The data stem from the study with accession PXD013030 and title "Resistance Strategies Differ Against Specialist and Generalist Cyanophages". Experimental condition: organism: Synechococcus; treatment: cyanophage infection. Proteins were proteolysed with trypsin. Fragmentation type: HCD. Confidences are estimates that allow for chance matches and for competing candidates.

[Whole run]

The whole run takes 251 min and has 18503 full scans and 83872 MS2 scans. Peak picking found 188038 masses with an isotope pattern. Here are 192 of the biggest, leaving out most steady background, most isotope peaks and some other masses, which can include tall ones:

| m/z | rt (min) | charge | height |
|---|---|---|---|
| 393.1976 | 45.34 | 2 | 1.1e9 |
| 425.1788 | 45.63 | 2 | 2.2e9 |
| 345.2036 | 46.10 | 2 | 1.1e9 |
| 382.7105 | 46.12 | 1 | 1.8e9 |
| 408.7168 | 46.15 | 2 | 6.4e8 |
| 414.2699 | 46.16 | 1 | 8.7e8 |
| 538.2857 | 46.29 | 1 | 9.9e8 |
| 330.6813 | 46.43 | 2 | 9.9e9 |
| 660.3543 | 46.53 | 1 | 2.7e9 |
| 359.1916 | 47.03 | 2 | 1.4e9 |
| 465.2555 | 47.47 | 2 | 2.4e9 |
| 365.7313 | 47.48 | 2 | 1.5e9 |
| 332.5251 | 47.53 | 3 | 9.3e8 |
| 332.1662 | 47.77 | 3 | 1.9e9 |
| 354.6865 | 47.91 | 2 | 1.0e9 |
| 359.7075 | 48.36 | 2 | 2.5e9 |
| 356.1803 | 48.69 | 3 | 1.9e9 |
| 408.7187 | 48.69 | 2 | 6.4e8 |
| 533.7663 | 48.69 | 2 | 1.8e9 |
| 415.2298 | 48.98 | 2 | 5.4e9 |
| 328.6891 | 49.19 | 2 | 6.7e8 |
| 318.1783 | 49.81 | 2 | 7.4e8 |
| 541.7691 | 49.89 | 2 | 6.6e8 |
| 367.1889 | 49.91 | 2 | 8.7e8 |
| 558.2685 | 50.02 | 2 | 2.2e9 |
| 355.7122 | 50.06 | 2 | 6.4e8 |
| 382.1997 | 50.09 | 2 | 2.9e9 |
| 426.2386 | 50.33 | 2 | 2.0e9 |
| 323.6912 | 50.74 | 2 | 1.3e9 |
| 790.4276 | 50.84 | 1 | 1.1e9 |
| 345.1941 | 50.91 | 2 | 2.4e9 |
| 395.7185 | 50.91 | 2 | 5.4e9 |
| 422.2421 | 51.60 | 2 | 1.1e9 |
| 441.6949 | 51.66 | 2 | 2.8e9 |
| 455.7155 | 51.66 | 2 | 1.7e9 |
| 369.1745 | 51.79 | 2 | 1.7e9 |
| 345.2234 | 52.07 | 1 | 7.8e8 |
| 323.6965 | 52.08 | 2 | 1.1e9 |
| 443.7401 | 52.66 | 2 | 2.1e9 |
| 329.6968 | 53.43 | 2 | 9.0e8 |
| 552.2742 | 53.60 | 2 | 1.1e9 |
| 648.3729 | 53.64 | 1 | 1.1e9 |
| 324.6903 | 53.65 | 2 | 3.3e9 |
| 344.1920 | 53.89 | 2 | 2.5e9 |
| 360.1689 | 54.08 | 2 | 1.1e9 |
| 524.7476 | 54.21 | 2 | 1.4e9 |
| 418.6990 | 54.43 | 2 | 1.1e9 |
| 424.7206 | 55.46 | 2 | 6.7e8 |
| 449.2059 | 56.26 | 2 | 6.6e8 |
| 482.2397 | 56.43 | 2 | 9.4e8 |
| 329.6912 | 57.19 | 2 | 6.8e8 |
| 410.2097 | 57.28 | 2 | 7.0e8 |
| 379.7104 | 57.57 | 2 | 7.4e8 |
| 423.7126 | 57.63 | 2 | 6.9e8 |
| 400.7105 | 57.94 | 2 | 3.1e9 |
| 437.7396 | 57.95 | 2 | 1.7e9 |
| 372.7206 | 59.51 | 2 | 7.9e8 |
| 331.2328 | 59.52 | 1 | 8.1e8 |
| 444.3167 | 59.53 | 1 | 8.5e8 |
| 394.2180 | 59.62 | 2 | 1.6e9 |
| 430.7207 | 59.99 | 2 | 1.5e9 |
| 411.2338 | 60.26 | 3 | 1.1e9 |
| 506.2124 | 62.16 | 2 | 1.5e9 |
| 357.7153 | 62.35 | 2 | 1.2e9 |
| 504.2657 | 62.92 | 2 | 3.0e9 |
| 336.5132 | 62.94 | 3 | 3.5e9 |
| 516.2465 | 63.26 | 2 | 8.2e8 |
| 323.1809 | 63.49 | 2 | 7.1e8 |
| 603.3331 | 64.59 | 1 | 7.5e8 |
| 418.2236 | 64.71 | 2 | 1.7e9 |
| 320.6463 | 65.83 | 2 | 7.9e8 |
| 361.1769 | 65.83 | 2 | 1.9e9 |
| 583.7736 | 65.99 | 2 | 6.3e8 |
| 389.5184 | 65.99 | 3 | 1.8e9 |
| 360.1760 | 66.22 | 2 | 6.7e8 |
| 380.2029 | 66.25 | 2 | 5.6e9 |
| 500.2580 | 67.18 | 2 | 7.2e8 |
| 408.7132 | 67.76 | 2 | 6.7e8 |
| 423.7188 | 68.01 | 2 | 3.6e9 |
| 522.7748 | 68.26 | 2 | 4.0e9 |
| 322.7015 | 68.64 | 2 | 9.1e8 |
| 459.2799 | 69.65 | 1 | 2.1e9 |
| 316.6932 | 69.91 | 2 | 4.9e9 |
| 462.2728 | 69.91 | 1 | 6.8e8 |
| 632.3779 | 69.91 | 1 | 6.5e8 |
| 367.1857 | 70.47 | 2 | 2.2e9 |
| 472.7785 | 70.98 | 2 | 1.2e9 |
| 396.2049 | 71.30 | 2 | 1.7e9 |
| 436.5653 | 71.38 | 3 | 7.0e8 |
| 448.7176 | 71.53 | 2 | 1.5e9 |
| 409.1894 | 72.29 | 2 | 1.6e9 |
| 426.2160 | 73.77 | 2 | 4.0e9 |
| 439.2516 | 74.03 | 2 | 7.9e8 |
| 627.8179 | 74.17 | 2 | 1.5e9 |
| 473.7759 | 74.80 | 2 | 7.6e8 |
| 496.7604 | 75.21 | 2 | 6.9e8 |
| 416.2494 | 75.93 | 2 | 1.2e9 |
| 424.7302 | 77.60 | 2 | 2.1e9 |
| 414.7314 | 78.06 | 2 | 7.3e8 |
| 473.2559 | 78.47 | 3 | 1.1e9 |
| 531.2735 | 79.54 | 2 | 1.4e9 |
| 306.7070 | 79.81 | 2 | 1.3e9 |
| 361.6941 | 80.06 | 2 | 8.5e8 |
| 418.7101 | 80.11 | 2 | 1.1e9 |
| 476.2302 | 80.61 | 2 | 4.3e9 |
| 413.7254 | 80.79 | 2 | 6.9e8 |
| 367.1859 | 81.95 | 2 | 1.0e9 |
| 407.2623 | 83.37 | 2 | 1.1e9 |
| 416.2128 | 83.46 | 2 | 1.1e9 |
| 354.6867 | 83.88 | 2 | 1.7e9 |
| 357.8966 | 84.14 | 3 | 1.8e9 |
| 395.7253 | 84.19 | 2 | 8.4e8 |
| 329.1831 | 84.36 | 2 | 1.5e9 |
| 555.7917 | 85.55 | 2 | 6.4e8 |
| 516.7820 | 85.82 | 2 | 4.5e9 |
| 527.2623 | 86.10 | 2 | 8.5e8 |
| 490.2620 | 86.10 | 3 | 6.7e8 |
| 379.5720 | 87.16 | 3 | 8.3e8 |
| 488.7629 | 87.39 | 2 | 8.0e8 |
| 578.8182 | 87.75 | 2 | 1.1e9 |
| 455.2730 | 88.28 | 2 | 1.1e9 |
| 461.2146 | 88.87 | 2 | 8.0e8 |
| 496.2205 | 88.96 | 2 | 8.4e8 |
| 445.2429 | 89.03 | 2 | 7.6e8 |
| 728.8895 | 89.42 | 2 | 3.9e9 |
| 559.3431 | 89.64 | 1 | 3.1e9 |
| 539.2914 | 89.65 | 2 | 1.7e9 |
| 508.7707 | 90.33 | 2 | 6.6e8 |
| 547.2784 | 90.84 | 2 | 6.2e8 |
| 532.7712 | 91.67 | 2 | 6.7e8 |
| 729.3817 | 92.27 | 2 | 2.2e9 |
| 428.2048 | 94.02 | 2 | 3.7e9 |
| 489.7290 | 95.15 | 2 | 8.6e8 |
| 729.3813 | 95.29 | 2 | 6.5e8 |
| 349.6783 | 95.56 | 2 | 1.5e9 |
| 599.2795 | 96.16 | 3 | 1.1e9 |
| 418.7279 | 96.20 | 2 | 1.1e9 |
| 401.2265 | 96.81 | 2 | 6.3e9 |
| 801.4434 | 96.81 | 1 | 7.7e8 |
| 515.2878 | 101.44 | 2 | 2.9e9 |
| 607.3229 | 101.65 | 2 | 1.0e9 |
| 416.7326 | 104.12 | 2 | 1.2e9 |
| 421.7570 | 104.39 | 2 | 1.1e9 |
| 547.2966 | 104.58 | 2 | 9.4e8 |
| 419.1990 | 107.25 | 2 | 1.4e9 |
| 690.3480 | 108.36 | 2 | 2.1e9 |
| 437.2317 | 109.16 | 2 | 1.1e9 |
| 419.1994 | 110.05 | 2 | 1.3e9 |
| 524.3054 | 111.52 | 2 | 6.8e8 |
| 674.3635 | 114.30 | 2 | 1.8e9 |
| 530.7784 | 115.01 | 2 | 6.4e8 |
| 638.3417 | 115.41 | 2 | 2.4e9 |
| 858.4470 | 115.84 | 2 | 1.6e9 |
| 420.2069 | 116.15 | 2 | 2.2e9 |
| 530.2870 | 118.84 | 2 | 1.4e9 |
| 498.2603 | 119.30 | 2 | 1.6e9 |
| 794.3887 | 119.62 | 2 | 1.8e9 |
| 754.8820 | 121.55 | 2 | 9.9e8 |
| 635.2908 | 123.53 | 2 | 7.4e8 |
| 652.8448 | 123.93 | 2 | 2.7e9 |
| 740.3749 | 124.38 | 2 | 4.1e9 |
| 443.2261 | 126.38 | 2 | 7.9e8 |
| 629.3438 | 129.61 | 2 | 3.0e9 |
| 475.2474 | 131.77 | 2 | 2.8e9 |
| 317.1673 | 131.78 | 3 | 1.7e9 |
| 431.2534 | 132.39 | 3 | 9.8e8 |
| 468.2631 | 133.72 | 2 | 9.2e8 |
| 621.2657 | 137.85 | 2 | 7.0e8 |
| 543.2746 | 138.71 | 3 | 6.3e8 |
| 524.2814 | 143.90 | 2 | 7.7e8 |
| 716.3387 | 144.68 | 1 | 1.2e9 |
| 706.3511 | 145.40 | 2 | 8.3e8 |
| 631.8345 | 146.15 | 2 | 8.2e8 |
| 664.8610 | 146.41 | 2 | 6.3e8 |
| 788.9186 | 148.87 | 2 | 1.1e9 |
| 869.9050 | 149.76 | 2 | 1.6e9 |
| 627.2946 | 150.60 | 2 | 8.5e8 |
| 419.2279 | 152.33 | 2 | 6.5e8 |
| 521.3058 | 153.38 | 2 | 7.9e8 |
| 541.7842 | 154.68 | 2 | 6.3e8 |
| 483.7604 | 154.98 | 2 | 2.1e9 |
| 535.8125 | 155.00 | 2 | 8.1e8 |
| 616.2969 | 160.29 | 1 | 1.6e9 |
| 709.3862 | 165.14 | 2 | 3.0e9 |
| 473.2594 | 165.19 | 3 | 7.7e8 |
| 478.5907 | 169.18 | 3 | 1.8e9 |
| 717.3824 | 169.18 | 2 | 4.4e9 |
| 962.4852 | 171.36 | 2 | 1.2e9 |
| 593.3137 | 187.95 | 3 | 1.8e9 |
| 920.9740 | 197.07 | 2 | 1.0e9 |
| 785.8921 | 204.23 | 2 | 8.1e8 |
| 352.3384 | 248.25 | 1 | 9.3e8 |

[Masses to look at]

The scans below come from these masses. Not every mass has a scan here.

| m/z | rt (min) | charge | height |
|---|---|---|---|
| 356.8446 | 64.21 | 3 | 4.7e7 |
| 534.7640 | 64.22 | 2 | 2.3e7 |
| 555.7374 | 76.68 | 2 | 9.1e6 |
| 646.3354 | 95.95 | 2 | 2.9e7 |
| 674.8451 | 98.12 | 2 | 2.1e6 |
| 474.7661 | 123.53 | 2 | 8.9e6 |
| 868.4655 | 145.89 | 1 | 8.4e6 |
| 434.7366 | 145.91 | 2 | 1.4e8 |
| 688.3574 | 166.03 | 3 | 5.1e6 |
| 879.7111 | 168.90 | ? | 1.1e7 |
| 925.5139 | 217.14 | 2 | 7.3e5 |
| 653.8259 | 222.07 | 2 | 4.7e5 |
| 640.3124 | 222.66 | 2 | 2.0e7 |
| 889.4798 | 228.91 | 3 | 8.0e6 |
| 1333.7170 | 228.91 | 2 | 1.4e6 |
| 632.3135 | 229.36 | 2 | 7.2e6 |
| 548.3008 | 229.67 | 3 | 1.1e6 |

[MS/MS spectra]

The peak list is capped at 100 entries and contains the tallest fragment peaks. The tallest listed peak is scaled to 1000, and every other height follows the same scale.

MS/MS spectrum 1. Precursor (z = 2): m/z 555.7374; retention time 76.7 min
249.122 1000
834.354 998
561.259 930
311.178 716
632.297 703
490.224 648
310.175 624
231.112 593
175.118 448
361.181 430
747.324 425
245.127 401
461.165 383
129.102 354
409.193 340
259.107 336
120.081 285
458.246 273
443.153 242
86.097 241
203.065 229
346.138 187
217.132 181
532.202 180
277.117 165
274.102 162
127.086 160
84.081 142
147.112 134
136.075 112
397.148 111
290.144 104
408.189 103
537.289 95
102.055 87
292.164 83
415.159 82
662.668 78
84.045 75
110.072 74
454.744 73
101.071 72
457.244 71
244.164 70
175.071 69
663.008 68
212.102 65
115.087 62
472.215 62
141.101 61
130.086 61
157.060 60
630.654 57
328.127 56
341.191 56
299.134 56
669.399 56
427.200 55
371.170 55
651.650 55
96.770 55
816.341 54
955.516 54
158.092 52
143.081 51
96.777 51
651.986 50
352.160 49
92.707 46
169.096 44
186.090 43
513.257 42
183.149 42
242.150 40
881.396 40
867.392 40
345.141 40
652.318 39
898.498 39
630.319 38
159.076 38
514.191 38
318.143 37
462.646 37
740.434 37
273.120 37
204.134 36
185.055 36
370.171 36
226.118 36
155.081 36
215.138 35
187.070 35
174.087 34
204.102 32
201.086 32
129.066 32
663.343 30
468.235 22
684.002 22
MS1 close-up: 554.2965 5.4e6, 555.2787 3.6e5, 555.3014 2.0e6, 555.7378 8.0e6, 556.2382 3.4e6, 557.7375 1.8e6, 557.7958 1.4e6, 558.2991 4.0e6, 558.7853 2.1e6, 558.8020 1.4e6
Peaks accounted for:
175.12 → y1
290.14 → y2
361.18 → y3
490.22 → y4
561.26 → y5
632.30 → y6
747.32 → y7
834.35 → y8
277.12 → b2
158.09 → y1-NH3
273.12 → y2-NH3
472.22 → y4-H2O
816.34 → y8-H2O
259.11 → b2-H2O
346.14 → b3-H2O
461.17 → b4-H2O
532.20 → b5-H2O
102.06 → a1
249.12 → a2
115.09 → AA-CO internal
143.08 → AA internal
159.08 → DA-CO internal
175.07 → SD-CO internal
185.06 → SD-H2O internal
187.07 → DA internal
201.09 → AE internal
203.07 → SD internal
274.10 → SDA internal
345.14 → SDAA internal
84.05 → imm(E-H2O)
120.08 → imm(F)
Likeliest peptide: EFSDAAEADR
Conf.: near certain, 99%

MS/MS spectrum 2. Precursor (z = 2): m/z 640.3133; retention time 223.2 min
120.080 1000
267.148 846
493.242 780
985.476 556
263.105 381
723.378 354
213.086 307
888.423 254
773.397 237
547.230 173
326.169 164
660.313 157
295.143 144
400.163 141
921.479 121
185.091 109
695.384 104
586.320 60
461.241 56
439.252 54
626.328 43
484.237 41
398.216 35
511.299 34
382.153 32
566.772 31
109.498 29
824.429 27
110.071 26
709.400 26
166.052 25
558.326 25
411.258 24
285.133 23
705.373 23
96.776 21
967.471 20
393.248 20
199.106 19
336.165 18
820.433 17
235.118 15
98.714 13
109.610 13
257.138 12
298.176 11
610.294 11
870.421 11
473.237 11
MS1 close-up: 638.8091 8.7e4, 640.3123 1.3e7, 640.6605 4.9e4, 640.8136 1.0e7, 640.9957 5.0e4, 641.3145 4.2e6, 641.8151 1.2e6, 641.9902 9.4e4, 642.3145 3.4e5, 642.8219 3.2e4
Peaks accounted for:
166.05 → y1
263.11 → y2
400.16 → y3
547.23 → y4
660.31 → y5
773.40 → y6
888.42 → y7
985.48 → y8
493.24 → y8^2+
566.77 → y9^2+
295.14 → b2
199.11 → y2-CH4SO
336.17 → y3-CH4SO
382.15 → y3-H2O
709.40 → y6-CH4SO
824.43 → y7-CH4SO
870.42 → y7-H2O
921.48 → y8-CH4SO
967.47 → y8-H2O
461.24 → y8-CH4SO^2+
484.24 → y8-H2O^2+
267.15 → a2
185.09 → PD-CO internal
213.09 → PD internal
235.12 → HP internal
257.14 → FH-CO internal
285.13 → FH internal
326.17 → PDL internal
398.22 → LFH internal
439.25 → PDLL internal
473.24 → FPDL internal
511.30 → LLFH internal
586.32 → PDLLF internal
723.38 → PDLLFH internal
110.07 → imm(H)
120.08 → imm(F)
Likeliest peptide: FFPDLLFHPM[Oxidation]
Conf.: near certain, 99%

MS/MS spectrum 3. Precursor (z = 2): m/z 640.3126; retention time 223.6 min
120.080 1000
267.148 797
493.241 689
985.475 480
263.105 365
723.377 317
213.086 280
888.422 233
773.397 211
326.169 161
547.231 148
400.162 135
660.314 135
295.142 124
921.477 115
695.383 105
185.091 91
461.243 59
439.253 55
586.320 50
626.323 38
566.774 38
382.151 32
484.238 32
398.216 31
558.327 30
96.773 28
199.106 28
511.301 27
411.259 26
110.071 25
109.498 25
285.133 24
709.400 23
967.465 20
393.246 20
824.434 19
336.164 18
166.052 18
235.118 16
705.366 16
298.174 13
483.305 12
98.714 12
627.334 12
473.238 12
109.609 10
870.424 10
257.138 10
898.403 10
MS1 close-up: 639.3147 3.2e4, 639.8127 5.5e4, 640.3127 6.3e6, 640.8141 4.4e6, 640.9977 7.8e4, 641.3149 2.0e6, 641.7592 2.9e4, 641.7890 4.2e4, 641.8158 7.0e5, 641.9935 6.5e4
The same precursor as scan 2 and at about the same time. The peaks in common include that scan's y3, y4, y5, y6, y7, y8, y8^2+ and y9^2+.
Peaks accounted for:
166.05 → y1
263.11 → y2
400.16 → y3
547.23 → y4
660.31 → y5
773.40 → y6
888.42 → y7
985.48 → y8
493.24 → y8^2+
566.77 → y9^2+
295.14 → b2
199.11 → y2-CH4SO
336.16 → y3-CH4SO
382.15 → y3-H2O
709.40 → y6-CH4SO
921.48 → y8-CH4SO
967.47 → y8-H2O
461.24 → y8-CH4SO^2+
484.24 → y8-H2O^2+
267.15 → a2
185.09 → PD-CO internal
213.09 → PD internal
235.12 → HP internal
257.14 → FH-CO internal
285.13 → FH internal
326.17 → PDL internal
398.22 → LFH internal
439.25 → PDLL internal
473.24 → FPDL internal
511.30 → LLFH internal
586.32 → PDLLF internal
723.38 → PDLLFH internal
110.07 → imm(H)
120.08 → imm(F)
Likeliest peptide: FFPDLLFHPM[Oxidation]
Conf.: near certain, 99%

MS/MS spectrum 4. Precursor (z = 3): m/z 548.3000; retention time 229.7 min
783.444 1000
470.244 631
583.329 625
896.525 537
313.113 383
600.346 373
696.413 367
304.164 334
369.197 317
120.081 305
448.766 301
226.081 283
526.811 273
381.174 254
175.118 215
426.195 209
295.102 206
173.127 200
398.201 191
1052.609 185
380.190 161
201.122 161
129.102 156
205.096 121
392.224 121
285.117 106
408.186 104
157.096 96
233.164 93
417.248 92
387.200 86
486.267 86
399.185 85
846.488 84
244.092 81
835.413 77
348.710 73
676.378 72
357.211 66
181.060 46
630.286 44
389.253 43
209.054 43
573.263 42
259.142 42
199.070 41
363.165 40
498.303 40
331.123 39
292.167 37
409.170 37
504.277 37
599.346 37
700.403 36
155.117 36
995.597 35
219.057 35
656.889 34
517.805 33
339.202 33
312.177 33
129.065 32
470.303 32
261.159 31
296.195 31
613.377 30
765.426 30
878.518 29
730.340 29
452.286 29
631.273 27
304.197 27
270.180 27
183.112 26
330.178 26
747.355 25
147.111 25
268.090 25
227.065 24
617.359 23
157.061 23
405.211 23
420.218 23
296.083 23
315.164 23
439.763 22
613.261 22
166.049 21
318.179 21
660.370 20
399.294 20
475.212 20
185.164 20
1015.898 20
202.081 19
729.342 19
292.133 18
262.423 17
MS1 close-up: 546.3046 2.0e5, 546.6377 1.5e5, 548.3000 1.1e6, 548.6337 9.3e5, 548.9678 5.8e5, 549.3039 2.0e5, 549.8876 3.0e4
Peaks accounted for:
175.12 → y1
312.18 → y2
369.20 → y3
470.24 → y4
583.33 → y5
292.17 → y5^2+
696.41 → y6
348.71 → y6^2+
783.44 → y7
392.22 → y7^2+
896.53 → y8
448.77 → y8^2+
995.60 → y9
498.30 → y9^2+
1052.61 → y10
526.81 → y10^2+
600.35 → y11^2+
656.89 → y12^2+
700.40 → y13^2+
244.09 → b2
331.12 → b3
747.36 → b7
765.43 → y7-H2O
878.52 → y8-H2O
439.76 → y8-H2O^2+
517.81 → y10-H2O^2+
226.08 → b2-H2O
227.07 → b2-NH3
313.11 → b3-H2O
426.20 → b4-H2O
573.26 → b5-H2O
630.29 → b6-H2O
631.27 → b6-NH3
730.34 → b7-NH3
129.10 → GV-CO internal
157.10 → GV internal
173.13 → SL-CO internal
183.11 → SL-H2O internal
201.12 → SL internal
202.08 → NS internal
205.10 → FG internal
233.16 → LF-CO internal
261.16 → LF internal
270.18 → GVL internal
304.16 → FGV internal
315.16 → NSL internal
318.18 → LFG internal
357.21 → GVLS internal
405.21 → SLFG internal
417.25 → LFGV internal
120.08 → imm(F)
Likeliest peptide: ENSLFGVLSLLTGHR
Conf.: near certain, 99%

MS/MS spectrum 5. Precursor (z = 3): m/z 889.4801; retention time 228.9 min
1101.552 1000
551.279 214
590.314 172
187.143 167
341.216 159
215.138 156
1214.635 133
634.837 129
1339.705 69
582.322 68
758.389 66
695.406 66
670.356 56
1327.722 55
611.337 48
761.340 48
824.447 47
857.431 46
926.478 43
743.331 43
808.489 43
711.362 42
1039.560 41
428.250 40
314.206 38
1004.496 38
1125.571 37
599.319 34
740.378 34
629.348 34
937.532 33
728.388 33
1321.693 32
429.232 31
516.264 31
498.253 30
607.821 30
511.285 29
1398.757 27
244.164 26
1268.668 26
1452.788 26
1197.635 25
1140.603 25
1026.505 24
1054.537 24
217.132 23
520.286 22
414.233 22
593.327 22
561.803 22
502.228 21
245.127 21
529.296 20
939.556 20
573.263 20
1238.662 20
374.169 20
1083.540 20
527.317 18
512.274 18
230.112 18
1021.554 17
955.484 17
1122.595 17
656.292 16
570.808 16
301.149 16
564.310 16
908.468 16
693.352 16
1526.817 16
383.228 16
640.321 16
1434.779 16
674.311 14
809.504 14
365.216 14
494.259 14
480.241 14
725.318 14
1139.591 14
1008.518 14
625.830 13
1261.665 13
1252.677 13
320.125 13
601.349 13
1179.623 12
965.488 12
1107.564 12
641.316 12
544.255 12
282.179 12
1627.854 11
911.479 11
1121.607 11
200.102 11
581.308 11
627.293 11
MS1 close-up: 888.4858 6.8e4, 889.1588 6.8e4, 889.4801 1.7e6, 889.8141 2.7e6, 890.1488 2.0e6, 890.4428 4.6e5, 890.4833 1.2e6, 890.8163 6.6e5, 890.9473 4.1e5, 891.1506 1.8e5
Peaks accounted for:
244.16 → y2
341.22 → y3
428.25 → y4
529.30 → y5
728.39 → y7
857.43 → y8
1004.50 → y9
1101.55 → y10
551.28 → y10^2+
1214.64 → y11
607.82 → y11^2+
1327.72 → y12
1398.76 → y13
1526.82 → y15
1627.85 → y16
215.14 → b2
314.21 → b3
429.23 → b4
516.26 → b5
629.35 → b6
758.39 → b7
926.48 → b9
1039.56 → b10
1140.60 → b11
1197.64 → b12
1268.67 → b13
1339.71 → b14
1452.79 → b15
511.29 → y5-H2O
512.27 → y5-NH3
582.32 → y6-H2O
711.36 → y7-NH3
1083.54 → y10-H2O
498.25 → b5-H2O
611.34 → b6-H2O
740.38 → b7-H2O
908.47 → b9-H2O
1021.55 → b10-H2O
1122.60 → b11-H2O
1179.62 → b12-H2O
1321.69 → b14-H2O
1434.78 → b15-H2O
187.14 → a2
601.35 → a6
200.10 → QA internal
217.13 → PF-CO internal
230.11 → TGA internal
245.13 → PF internal
282.18 → PAL internal
301.15 → QAT internal
374.17 → PFE internal
383.23 → PALT internal
502.23 → PFEQ internal
573.26 → PFEQA internal
674.31 → PFEQAT internal
Likeliest peptide: TIVDSIEPALTGAALIPFEQATSPPK
Conf.: near certain, 99%

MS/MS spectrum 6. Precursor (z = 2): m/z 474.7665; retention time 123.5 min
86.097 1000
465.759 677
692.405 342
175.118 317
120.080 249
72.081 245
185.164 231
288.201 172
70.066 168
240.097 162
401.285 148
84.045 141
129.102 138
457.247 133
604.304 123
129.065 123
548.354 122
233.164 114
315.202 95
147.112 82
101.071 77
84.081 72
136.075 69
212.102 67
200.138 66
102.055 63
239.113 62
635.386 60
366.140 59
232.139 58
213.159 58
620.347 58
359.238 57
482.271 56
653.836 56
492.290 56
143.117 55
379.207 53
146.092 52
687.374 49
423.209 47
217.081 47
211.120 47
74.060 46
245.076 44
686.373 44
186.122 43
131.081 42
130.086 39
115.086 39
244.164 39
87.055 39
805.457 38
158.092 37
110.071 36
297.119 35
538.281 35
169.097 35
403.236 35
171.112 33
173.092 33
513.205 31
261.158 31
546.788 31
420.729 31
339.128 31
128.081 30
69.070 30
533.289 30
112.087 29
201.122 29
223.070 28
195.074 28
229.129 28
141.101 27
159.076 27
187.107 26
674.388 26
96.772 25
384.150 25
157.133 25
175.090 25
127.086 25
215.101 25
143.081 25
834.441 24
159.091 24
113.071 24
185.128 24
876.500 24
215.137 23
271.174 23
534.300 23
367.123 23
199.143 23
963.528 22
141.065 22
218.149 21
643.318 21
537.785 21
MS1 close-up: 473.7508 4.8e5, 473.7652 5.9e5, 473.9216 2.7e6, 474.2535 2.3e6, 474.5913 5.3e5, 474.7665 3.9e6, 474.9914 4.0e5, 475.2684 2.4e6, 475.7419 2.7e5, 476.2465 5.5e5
Peaks accounted for:
175.12 → y1
288.20 → y2
401.29 → y3
548.35 → y4
635.39 → y5
692.41 → y6
158.09 → y1-NH3
271.17 → y2-NH3
239.11 → b2-H2O
240.10 → b2-NH3
297.12 → b3-NH3
384.15 → b4-NH3
643.32 → b6-H2O
101.07 → a1
229.13 → a2
465.76 → precursor-H2O^2+
233.16 → FL-CO internal
261.16 → FL internal
84.05 → imm(Q-NH3)
86.10 → imm(L/I)
112.09 → imm(R-NH3)
120.08 → imm(F)
Likeliest peptide: QQGSFLLR
Conf.: near certain, 99%

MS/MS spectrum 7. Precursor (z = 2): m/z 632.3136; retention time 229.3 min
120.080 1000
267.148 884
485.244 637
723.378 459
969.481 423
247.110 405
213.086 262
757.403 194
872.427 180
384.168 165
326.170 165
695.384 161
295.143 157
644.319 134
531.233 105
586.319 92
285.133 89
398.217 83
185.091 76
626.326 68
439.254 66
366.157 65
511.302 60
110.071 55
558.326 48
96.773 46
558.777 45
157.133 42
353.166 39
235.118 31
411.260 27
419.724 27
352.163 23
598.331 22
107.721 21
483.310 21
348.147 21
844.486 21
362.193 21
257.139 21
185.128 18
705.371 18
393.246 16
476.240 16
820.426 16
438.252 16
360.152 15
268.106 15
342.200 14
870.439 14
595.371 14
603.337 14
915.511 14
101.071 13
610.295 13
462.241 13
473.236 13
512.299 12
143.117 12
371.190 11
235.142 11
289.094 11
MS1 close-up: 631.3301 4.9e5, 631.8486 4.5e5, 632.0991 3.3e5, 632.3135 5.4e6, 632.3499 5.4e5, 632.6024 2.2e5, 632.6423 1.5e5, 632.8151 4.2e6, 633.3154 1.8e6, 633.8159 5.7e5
Against scan 3, the neutral mass is about 16.00 Da lighter. The peaks in common include scan 3's b2. Shifted by that mass: that scan's y2 to 247.11, y3 to 384.17, y4 to 531.23, y5 to 644.32, y6 to 757.40.
Peaks accounted for:
247.11 → y2
384.17 → y3
531.23 → y4
644.32 → y5
757.40 → y6
872.43 → y7
969.48 → y8
485.24 → y8^2+
558.78 → y9^2+
295.14 → b2
366.16 → y3-H2O
476.24 → y8-H2O^2+
267.15 → a2
185.09 → PD-CO internal
213.09 → PD internal
235.12 → HP internal
257.14 → FH-CO internal
285.13 → FH internal
326.17 → PDL internal
342.20 → DLL internal
360.15 → FPD internal
398.22 → LFH internal
439.25 → PDLL internal
473.24 → FPDL internal
511.30 → LLFH internal
586.32 → PDLLF internal
723.38 → PDLLFH internal
110.07 → imm(H)
120.08 → imm(F)
Likeliest peptide: FFPDLLFHPM
Conf.: near certain, 99%

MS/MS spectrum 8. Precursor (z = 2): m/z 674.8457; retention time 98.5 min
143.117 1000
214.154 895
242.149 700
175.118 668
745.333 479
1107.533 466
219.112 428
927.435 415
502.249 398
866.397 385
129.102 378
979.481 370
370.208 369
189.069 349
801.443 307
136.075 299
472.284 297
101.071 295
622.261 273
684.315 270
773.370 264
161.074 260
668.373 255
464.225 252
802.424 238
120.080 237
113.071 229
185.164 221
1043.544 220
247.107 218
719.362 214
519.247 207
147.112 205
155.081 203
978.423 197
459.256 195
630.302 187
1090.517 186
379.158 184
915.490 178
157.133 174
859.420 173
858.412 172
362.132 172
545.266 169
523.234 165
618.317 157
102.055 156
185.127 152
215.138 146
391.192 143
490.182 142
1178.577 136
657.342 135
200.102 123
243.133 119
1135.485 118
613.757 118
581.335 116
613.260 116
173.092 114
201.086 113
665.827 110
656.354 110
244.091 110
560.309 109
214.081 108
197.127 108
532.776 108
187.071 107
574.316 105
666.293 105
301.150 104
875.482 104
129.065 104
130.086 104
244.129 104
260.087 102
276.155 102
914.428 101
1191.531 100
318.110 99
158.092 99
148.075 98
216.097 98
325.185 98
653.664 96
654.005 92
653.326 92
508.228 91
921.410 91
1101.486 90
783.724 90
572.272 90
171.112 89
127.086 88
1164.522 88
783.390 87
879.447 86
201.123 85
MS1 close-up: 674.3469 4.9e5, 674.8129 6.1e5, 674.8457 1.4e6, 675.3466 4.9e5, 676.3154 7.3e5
Peaks accounted for:
175.12 → y1
391.19 → y3
519.25 → y4
618.32 → y5
719.36 → y6
866.40 → y7
979.48 → y8
1107.53 → y9
1178.58 → y10
171.11 → b1
242.15 → b2
370.21 → b3
158.09 → y1-NH3
301.15 → y5-NH3^2+
915.49 → y8-CH4SO
1043.54 → y9-CH4SO
1090.52 → y9-NH3
545.27 → y9-H2O^2+
143.12 → a1
214.15 → a2
101.07 → imm(Q)
102.06 → imm(E)
Likeliest peptide: [Carbamidomethyl]-LAQLM[Oxidation]TVQSER
Conf.: very likely, 85%

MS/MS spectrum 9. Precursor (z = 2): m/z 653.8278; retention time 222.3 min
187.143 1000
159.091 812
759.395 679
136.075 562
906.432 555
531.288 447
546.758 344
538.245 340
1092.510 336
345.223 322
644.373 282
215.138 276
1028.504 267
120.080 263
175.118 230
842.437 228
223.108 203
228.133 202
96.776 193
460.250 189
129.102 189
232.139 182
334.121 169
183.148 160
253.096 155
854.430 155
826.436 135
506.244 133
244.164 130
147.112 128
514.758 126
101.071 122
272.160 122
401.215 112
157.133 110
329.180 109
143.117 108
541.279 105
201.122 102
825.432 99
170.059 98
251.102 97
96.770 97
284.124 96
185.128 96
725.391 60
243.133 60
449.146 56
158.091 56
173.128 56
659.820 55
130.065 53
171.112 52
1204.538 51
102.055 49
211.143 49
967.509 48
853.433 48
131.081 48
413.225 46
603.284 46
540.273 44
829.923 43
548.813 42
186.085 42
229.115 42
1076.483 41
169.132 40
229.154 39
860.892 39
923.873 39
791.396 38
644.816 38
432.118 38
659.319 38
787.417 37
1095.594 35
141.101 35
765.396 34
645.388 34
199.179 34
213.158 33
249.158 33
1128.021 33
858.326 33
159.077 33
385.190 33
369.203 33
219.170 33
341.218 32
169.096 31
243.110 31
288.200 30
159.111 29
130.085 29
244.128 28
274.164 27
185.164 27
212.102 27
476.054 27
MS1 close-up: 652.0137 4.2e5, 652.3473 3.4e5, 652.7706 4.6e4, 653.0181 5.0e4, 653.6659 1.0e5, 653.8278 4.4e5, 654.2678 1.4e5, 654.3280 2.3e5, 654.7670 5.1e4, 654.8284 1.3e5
Peaks accounted for:
175.12 → y1
232.14 → y2
345.22 → y3
460.25 → y4
531.29 → y5
644.37 → y6
759.40 → y7
906.43 → y8
1092.51 → y9
546.76 → y9^2+
215.14 → b2
401.22 → b3
158.09 → y1-NH3
842.44 → y8-CH4SO
514.76 → y9-CH4SO^2+
538.25 → y9-NH3^2+
187.14 → a2
644.82 → precursor-H2O^2+
143.12 → LG-CO internal
157.13 → LA-CO internal
171.11 → LG internal
185.13 → LA internal
201.12 → DL-CO internal
229.12 → DL internal
334.12 → WM[Oxidation] internal
449.15 → WM[Oxidation]D internal
159.09 → imm(W)
Likeliest peptide: TLWM[Oxidation]DLADLGR
Conf.: near certain, 99%

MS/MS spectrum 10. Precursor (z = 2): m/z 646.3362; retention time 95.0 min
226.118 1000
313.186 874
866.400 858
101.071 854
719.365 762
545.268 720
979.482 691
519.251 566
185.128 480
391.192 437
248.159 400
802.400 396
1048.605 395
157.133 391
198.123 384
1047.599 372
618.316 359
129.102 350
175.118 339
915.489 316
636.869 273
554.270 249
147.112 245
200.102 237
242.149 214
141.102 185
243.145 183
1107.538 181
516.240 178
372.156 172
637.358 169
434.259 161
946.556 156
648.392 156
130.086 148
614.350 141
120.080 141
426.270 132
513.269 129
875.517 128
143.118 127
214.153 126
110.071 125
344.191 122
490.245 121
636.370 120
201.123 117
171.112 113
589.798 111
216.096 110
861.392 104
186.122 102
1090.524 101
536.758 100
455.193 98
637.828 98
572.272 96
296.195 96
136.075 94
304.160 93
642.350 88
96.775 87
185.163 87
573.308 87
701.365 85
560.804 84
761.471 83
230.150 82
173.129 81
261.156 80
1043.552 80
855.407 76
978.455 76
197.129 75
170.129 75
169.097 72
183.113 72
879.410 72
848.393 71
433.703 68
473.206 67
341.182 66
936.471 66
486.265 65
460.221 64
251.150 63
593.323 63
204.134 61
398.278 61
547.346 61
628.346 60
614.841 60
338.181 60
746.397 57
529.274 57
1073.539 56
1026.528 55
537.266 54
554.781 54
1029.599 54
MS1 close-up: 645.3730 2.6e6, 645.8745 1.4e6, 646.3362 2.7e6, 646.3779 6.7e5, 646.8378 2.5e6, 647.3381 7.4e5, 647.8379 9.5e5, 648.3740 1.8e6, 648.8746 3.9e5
Compared with scan 8, the neutral mass is about 57.02 Da lighter. Shared peaks include that scan's y1, y3, y4, y5, y6, y7, y8 and y9. Moved by the same mass: scan 8's b2 to 185.13, b3 to 313.19.
Peaks accounted for:
175.12 → y1
304.16 → y2
391.19 → y3
519.25 → y4
618.32 → y5
719.37 → y6
866.40 → y7
433.70 → y7^2+
979.48 → y8
490.25 → y8^2+
1107.54 → y9
554.27 → y9^2+
589.80 → y10^2+
185.13 → b2
313.19 → b3
426.27 → b4
573.31 → b5
802.40 → y7-CH4SO
848.39 → y7-H2O
915.49 → y8-CH4SO
1090.52 → y9-NH3
545.27 → y9-H2O^2+
157.13 → a2
173.13 → TV-CO internal
183.11 → TV-H2O internal
200.10 → AQ internal
201.12 → TV internal
214.15 → QL-CO internal
216.10 → QS internal
242.15 → QL internal
460.22 → AQLM[Oxidation] internal
101.07 → imm(Q)
Likeliest peptide: LAQLM[Oxidation]TVQSER
Conf.: near certain, 99%

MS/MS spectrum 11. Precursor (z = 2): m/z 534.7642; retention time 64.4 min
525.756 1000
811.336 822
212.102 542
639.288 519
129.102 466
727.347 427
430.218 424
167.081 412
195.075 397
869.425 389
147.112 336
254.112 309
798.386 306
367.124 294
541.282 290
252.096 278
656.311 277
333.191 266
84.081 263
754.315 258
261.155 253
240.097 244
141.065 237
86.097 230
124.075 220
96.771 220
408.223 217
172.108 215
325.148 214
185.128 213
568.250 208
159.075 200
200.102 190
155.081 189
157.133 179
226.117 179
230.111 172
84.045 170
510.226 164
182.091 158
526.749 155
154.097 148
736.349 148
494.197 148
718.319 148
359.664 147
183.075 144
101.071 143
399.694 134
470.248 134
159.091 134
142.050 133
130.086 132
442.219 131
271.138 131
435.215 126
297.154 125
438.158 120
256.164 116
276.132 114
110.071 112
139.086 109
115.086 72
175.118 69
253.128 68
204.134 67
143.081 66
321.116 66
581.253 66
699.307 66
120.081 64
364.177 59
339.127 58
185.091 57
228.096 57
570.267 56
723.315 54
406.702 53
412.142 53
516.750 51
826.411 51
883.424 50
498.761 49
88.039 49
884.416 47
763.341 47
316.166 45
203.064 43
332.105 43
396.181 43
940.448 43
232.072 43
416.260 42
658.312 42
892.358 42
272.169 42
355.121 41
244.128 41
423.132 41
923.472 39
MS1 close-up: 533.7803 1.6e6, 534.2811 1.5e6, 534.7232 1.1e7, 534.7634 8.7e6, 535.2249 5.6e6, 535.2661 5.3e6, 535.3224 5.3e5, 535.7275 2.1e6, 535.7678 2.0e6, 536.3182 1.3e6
Peaks accounted for:
147.11 → y1
333.19 → y2
470.25 → y3
541.28 → y4
656.31 → y5
727.35 → y6
364.18 → y6^2+
798.39 → y7
399.69 → y7^2+
869.43 → y8
435.22 → y8^2+
940.45 → y9
200.10 → b2
271.14 → b3
129.10 → y1-H2O
130.09 → y1-NH3
316.17 → y2-NH3
639.29 → y5-NH3
182.09 → b2-H2O
183.08 → b2-NH3
253.13 → b3-H2O
254.11 → b3-NH3
325.15 → b4-NH3
396.18 → b5-NH3
510.23 → b6-H2O
718.32 → b8-H2O
359.66 → b8-H2O^2+
101.07 → a1
172.11 → a2
525.76 → precursor-H2O^2+
115.09 → AA-CO internal
143.08 → AA internal
84.05 → imm(Q-NH3)
84.08 → imm(K-NH3)
88.04 → imm(D)
110.07 → imm(H)
159.09 → imm(W)
Likeliest peptide: QAAAADAHWK
Conf.: near certain, 99%

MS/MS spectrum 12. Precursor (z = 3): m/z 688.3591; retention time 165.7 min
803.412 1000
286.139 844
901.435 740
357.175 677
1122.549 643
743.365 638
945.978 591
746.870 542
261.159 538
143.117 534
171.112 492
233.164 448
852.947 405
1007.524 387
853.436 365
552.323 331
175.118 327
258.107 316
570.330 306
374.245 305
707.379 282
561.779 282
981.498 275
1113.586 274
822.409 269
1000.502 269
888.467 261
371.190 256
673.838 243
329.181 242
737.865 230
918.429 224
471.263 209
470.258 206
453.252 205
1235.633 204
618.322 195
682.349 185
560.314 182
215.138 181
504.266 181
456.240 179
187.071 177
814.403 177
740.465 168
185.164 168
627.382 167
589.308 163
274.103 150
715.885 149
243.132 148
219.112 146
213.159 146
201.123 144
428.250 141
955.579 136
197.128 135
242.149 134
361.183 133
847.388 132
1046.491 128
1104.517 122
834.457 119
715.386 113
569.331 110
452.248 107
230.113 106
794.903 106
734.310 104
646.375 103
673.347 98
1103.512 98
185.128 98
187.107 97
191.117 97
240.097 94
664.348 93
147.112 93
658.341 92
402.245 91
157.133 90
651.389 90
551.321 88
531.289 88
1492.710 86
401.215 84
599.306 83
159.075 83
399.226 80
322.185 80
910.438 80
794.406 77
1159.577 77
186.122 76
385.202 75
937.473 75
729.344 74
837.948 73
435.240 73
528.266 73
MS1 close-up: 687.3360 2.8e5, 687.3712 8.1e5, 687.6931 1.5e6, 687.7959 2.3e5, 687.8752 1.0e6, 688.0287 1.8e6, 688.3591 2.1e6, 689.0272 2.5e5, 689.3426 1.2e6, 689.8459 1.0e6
Peaks accounted for:
175.12 → y1
560.31 → y6
707.38 → y7
822.41 → y8
1007.52 → y10
504.27 → y10^2+
1122.55 → y11
561.78 → y11^2+
1235.63 → y12
618.32 → y12^2+
682.35 → y13^2+
746.87 → y14^2+
803.41 → y15^2+
852.95 → y16^2+
888.47 → y17^2+
945.98 → y18^2+
981.50 → y19^2+
171.11 → b2
286.14 → b3
357.18 → b4
456.24 → b5
569.33 → b6
673.35 → y13-H2O^2+
673.84 → y13-NH3^2+
737.87 → y14-H2O^2+
794.41 → y15-H2O^2+
794.90 → y15-NH3^2+
937.47 → y18-NH3^2+
551.32 → b6-H2O
143.12 → a2
329.18 → a4
428.25 → a5
157.13 → AL-CO internal
159.08 → SA internal
185.13 → AL internal
185.16 → VI-CO internal
186.12 → GK internal
187.07 → AD internal
213.16 → VI internal
215.14 → IE-CO internal
230.11 → EQ-CO internal
240.10 → EQ-H2O internal
242.15 → QL internal
243.13 → IE internal
258.11 → EQ internal
371.19 → IEQ internal
470.26 → VIEQ internal
552.32 → b6-H2O 13C
570.33 → b6 13C
Likeliest peptide: VADAVIEQLN[Deamidated]GKDFGGSALR with an M+2 precursor
Conf.: very likely, 90%

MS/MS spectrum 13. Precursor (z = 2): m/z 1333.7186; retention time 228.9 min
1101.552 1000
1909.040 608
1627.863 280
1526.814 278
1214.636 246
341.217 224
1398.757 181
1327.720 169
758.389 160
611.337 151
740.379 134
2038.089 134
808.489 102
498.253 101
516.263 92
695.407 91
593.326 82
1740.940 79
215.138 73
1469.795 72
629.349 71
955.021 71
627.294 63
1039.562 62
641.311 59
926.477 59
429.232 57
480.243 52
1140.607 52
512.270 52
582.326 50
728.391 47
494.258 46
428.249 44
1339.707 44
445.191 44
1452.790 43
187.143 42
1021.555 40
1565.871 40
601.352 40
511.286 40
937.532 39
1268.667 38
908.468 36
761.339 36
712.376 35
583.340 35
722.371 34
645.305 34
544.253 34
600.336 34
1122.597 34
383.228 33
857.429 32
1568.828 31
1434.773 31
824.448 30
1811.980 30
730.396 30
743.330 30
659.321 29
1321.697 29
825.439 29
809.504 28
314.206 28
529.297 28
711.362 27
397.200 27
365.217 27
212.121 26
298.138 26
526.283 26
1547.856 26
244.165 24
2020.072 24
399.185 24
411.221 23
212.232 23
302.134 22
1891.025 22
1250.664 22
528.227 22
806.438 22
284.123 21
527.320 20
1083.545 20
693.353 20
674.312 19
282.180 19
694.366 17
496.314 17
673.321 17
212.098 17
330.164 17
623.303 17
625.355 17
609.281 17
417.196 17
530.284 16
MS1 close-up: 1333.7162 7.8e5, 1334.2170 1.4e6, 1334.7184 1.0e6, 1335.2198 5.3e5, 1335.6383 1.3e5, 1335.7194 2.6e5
The same neutral mass as scan 5, at another charge and at about the same time. Recurring here: scan 5's y7, y8, y10, y11, y12, y13, y15 and y16.
Peaks accounted for:
244.17 → y2
341.22 → y3
428.25 → y4
529.30 → y5
600.34 → y6
728.39 → y7
857.43 → y8
1101.55 → y10
1214.64 → y11
1327.72 → y12
1398.76 → y13
1469.80 → y14
1526.81 → y15
1627.86 → y16
1740.94 → y17
1811.98 → y18
1909.04 → y19
955.02 → y19^2+
2038.09 → y20
215.14 → b2
314.21 → b3
429.23 → b4
516.26 → b5
629.35 → b6
758.39 → b7
926.48 → b9
1039.56 → b10
1140.61 → b11
1268.67 → b13
1339.71 → b14
1452.79 → b15
1565.87 → b16
511.29 → y5-H2O
512.27 → y5-NH3
582.33 → y6-H2O
711.36 → y7-NH3
1083.55 → y10-H2O
1891.03 → y19-H2O
2020.07 → y20-H2O
411.22 → b4-H2O
498.25 → b5-H2O
611.34 → b6-H2O
740.38 → b7-H2O
908.47 → b9-H2O
1021.56 → b10-H2O
1122.60 → b11-H2O
1250.66 → b13-H2O
1321.70 → b14-H2O
1434.77 → b15-H2O
1547.86 → b16-H2O
187.14 → a2
601.35 → a6
730.40 → a7
282.18 → PAL internal
284.12 → VDS-H2O internal
298.14 → EPA internal
302.13 → VDS internal
330.16 → SIE internal
383.23 → PALT internal
445.19 → DSIE internal
674.31 → PFEQAT internal
Likeliest peptide: TIVDSIEPALTGAALIPFEQATSPPK
Conf.: near certain, 99%

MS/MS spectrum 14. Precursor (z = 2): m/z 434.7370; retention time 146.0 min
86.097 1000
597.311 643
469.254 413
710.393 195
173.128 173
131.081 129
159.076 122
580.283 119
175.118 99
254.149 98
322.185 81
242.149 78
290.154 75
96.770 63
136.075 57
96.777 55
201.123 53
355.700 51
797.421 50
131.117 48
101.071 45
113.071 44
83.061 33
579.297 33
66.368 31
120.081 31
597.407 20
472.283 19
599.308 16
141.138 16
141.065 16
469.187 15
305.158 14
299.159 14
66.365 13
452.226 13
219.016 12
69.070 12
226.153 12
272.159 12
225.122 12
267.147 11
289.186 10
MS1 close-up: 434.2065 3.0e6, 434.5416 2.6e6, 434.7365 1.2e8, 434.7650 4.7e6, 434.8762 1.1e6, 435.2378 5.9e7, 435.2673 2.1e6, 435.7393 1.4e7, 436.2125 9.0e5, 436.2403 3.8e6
Peaks accounted for:
175.12 → y1
322.19 → y2
469.25 → y3
597.31 → y4
299.16 → y4^2+
710.39 → y5
355.70 → y5^2+
797.42 → y6
159.08 → b2
272.16 → b3
305.16 → y2-NH3
452.23 → y3-NH3
579.30 → y4-H2O
580.28 → y4-NH3
141.07 → b2-H2O
254.15 → b3-H2O
131.08 → a2
173.13 → SI-CO internal
201.12 → SI internal
242.15 → IQ internal
86.10 → imm(L/I)
101.07 → imm(Q)
120.08 → imm(F)
Likeliest peptide: ASIQFFR
Conf.: near certain, 99%

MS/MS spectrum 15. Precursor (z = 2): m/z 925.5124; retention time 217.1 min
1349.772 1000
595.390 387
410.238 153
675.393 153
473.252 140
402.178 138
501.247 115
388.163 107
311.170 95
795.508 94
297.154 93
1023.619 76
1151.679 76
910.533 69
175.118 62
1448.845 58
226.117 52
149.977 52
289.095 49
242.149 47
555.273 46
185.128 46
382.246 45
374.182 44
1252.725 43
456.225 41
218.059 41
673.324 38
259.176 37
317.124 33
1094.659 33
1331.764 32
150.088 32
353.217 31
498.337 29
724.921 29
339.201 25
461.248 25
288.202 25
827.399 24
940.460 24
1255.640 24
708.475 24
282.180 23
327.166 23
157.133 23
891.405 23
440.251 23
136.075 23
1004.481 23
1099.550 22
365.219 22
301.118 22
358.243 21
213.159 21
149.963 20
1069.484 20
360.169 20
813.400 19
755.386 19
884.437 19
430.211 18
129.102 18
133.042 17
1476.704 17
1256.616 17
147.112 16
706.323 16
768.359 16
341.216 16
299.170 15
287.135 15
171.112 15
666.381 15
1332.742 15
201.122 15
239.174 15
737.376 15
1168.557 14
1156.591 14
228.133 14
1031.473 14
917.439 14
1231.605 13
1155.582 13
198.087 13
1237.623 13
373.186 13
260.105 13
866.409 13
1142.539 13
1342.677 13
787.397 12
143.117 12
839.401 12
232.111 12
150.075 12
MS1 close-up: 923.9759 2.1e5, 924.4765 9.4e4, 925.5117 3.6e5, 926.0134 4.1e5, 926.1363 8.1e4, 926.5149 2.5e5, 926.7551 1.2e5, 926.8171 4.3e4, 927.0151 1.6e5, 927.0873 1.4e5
Peaks accounted for:
175.12 → y1
288.20 → y2
498.34 → y4
595.39 → y5
708.48 → y6
795.51 → y7
910.53 → y8
1023.62 → y9
1094.66 → y10
1151.68 → y11
1252.73 → y12
1349.77 → y13
675.39 → y13^2+
1448.85 → y14
724.92 → y14^2+
185.13 → b2
242.15 → b3
402.18 → b4
501.25 → b5
827.40 → b9
1142.54 → b12
1255.64 → b13
1331.76 → y13-H2O
1332.74 → y13-NH3
666.38 → y13-H2O^2+
1237.62 → b13-H2O
157.13 → a2
374.18 → a4
473.25 → a5
201.12 → SL internal
218.06 → GC[Carbamidomethyl] internal
232.11 → C[Carbamidomethyl]V-CO internal
260.11 → C[Carbamidomethyl]V internal
289.10 → AGC[Carbamidomethyl] internal
317.12 → GC[Carbamidomethyl]V internal
327.17 → PTGA internal
388.16 → AGC[Carbamidomethyl]V internal
440.25 → PTGAL internal
555.27 → PTGALD internal
133.04 → imm(C(cam))
Likeliest peptide: LAGC[Carbamidomethyl]VPTGALDSLPPLLR
Conf.: near certain, 99%

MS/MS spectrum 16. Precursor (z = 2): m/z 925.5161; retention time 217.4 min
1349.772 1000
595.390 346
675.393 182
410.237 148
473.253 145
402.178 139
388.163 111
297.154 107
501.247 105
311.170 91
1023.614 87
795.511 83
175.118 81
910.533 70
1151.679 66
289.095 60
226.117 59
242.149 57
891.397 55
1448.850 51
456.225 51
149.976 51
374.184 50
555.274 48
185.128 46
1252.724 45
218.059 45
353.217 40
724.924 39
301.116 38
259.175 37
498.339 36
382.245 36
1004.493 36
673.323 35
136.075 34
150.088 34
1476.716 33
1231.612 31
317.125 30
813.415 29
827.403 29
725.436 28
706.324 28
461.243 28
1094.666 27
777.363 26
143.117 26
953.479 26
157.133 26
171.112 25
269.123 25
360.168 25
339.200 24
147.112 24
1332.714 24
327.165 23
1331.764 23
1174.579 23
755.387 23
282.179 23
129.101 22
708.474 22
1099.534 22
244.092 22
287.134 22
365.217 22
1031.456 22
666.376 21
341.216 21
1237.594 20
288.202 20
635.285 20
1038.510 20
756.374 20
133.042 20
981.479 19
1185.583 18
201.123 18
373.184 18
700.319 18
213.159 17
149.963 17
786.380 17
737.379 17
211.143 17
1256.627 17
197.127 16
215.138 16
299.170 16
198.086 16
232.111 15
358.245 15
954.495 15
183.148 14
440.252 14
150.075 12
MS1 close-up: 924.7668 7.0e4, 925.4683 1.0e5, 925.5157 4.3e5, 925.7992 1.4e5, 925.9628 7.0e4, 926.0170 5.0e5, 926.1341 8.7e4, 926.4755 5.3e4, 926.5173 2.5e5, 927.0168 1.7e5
The same precursor as scan 15 and at about the same time. Recurring here: scan 15's y8, y9, y11, y12, y13, y13^2+, y14 and y14^2+.
Peaks accounted for:
175.12 → y1
288.20 → y2
498.34 → y4
595.39 → y5
708.47 → y6
795.51 → y7
910.53 → y8
1023.61 → y9
1151.68 → y11
1252.72 → y12
1349.77 → y13
675.39 → y13^2+
1448.85 → y14
724.92 → y14^2+
185.13 → b2
242.15 → b3
402.18 → b4
501.25 → b5
756.37 → b8
827.40 → b9
1331.76 → y13-H2O
157.13 → a2
374.18 → a4
473.25 → a5
183.15 → LP-CO internal
197.13 → VP internal
201.12 → SL internal
211.14 → LP internal
218.06 → GC[Carbamidomethyl] internal
289.10 → AGC[Carbamidomethyl] internal
317.13 → GC[Carbamidomethyl]V internal
327.17 → PTGA internal
388.16 → AGC[Carbamidomethyl]V internal
440.25 → PTGAL internal
555.27 → PTGALD internal
133.04 → imm(C(cam))
Likeliest peptide: LAGC[Carbamidomethyl]VPTGALDSLPPLLR
Conf.: near certain, 99%

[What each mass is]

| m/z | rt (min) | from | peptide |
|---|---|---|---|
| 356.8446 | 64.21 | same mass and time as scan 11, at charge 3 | QAAAADAHWK |
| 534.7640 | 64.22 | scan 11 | QAAAADAHWK |
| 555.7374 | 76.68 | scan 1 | EFSDAAEADR |
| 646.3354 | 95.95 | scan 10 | LAQLM[Oxidation]TVQSER |
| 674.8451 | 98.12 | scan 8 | [Carbamidomethyl]-LAQLM[Oxidation]TVQSER |
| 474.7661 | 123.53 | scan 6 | QQGSFLLR |
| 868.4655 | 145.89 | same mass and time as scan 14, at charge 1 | ASIQFFR |
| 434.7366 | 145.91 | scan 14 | ASIQFFR |
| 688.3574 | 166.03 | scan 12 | VADAVIEQLN[Deamidated]GKDFGGSALR with an M+2 precursor |
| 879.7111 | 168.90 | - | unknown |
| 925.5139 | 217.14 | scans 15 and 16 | LAGC[Carbamidomethyl]VPTGALDSLPPLLR |
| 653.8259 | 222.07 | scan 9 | TLWM[Oxidation]DLADLGR |
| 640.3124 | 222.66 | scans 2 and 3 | FFPDLLFHPM[Oxidation] |
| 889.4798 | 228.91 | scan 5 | TIVDSIEPALTGAALIPFEQATSPPK |
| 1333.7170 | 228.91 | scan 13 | TIVDSIEPALTGAALIPFEQATSPPK |
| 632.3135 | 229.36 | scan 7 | FFPDLLFHPM |
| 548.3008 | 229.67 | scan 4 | ENSLFGVLSLLTGHR |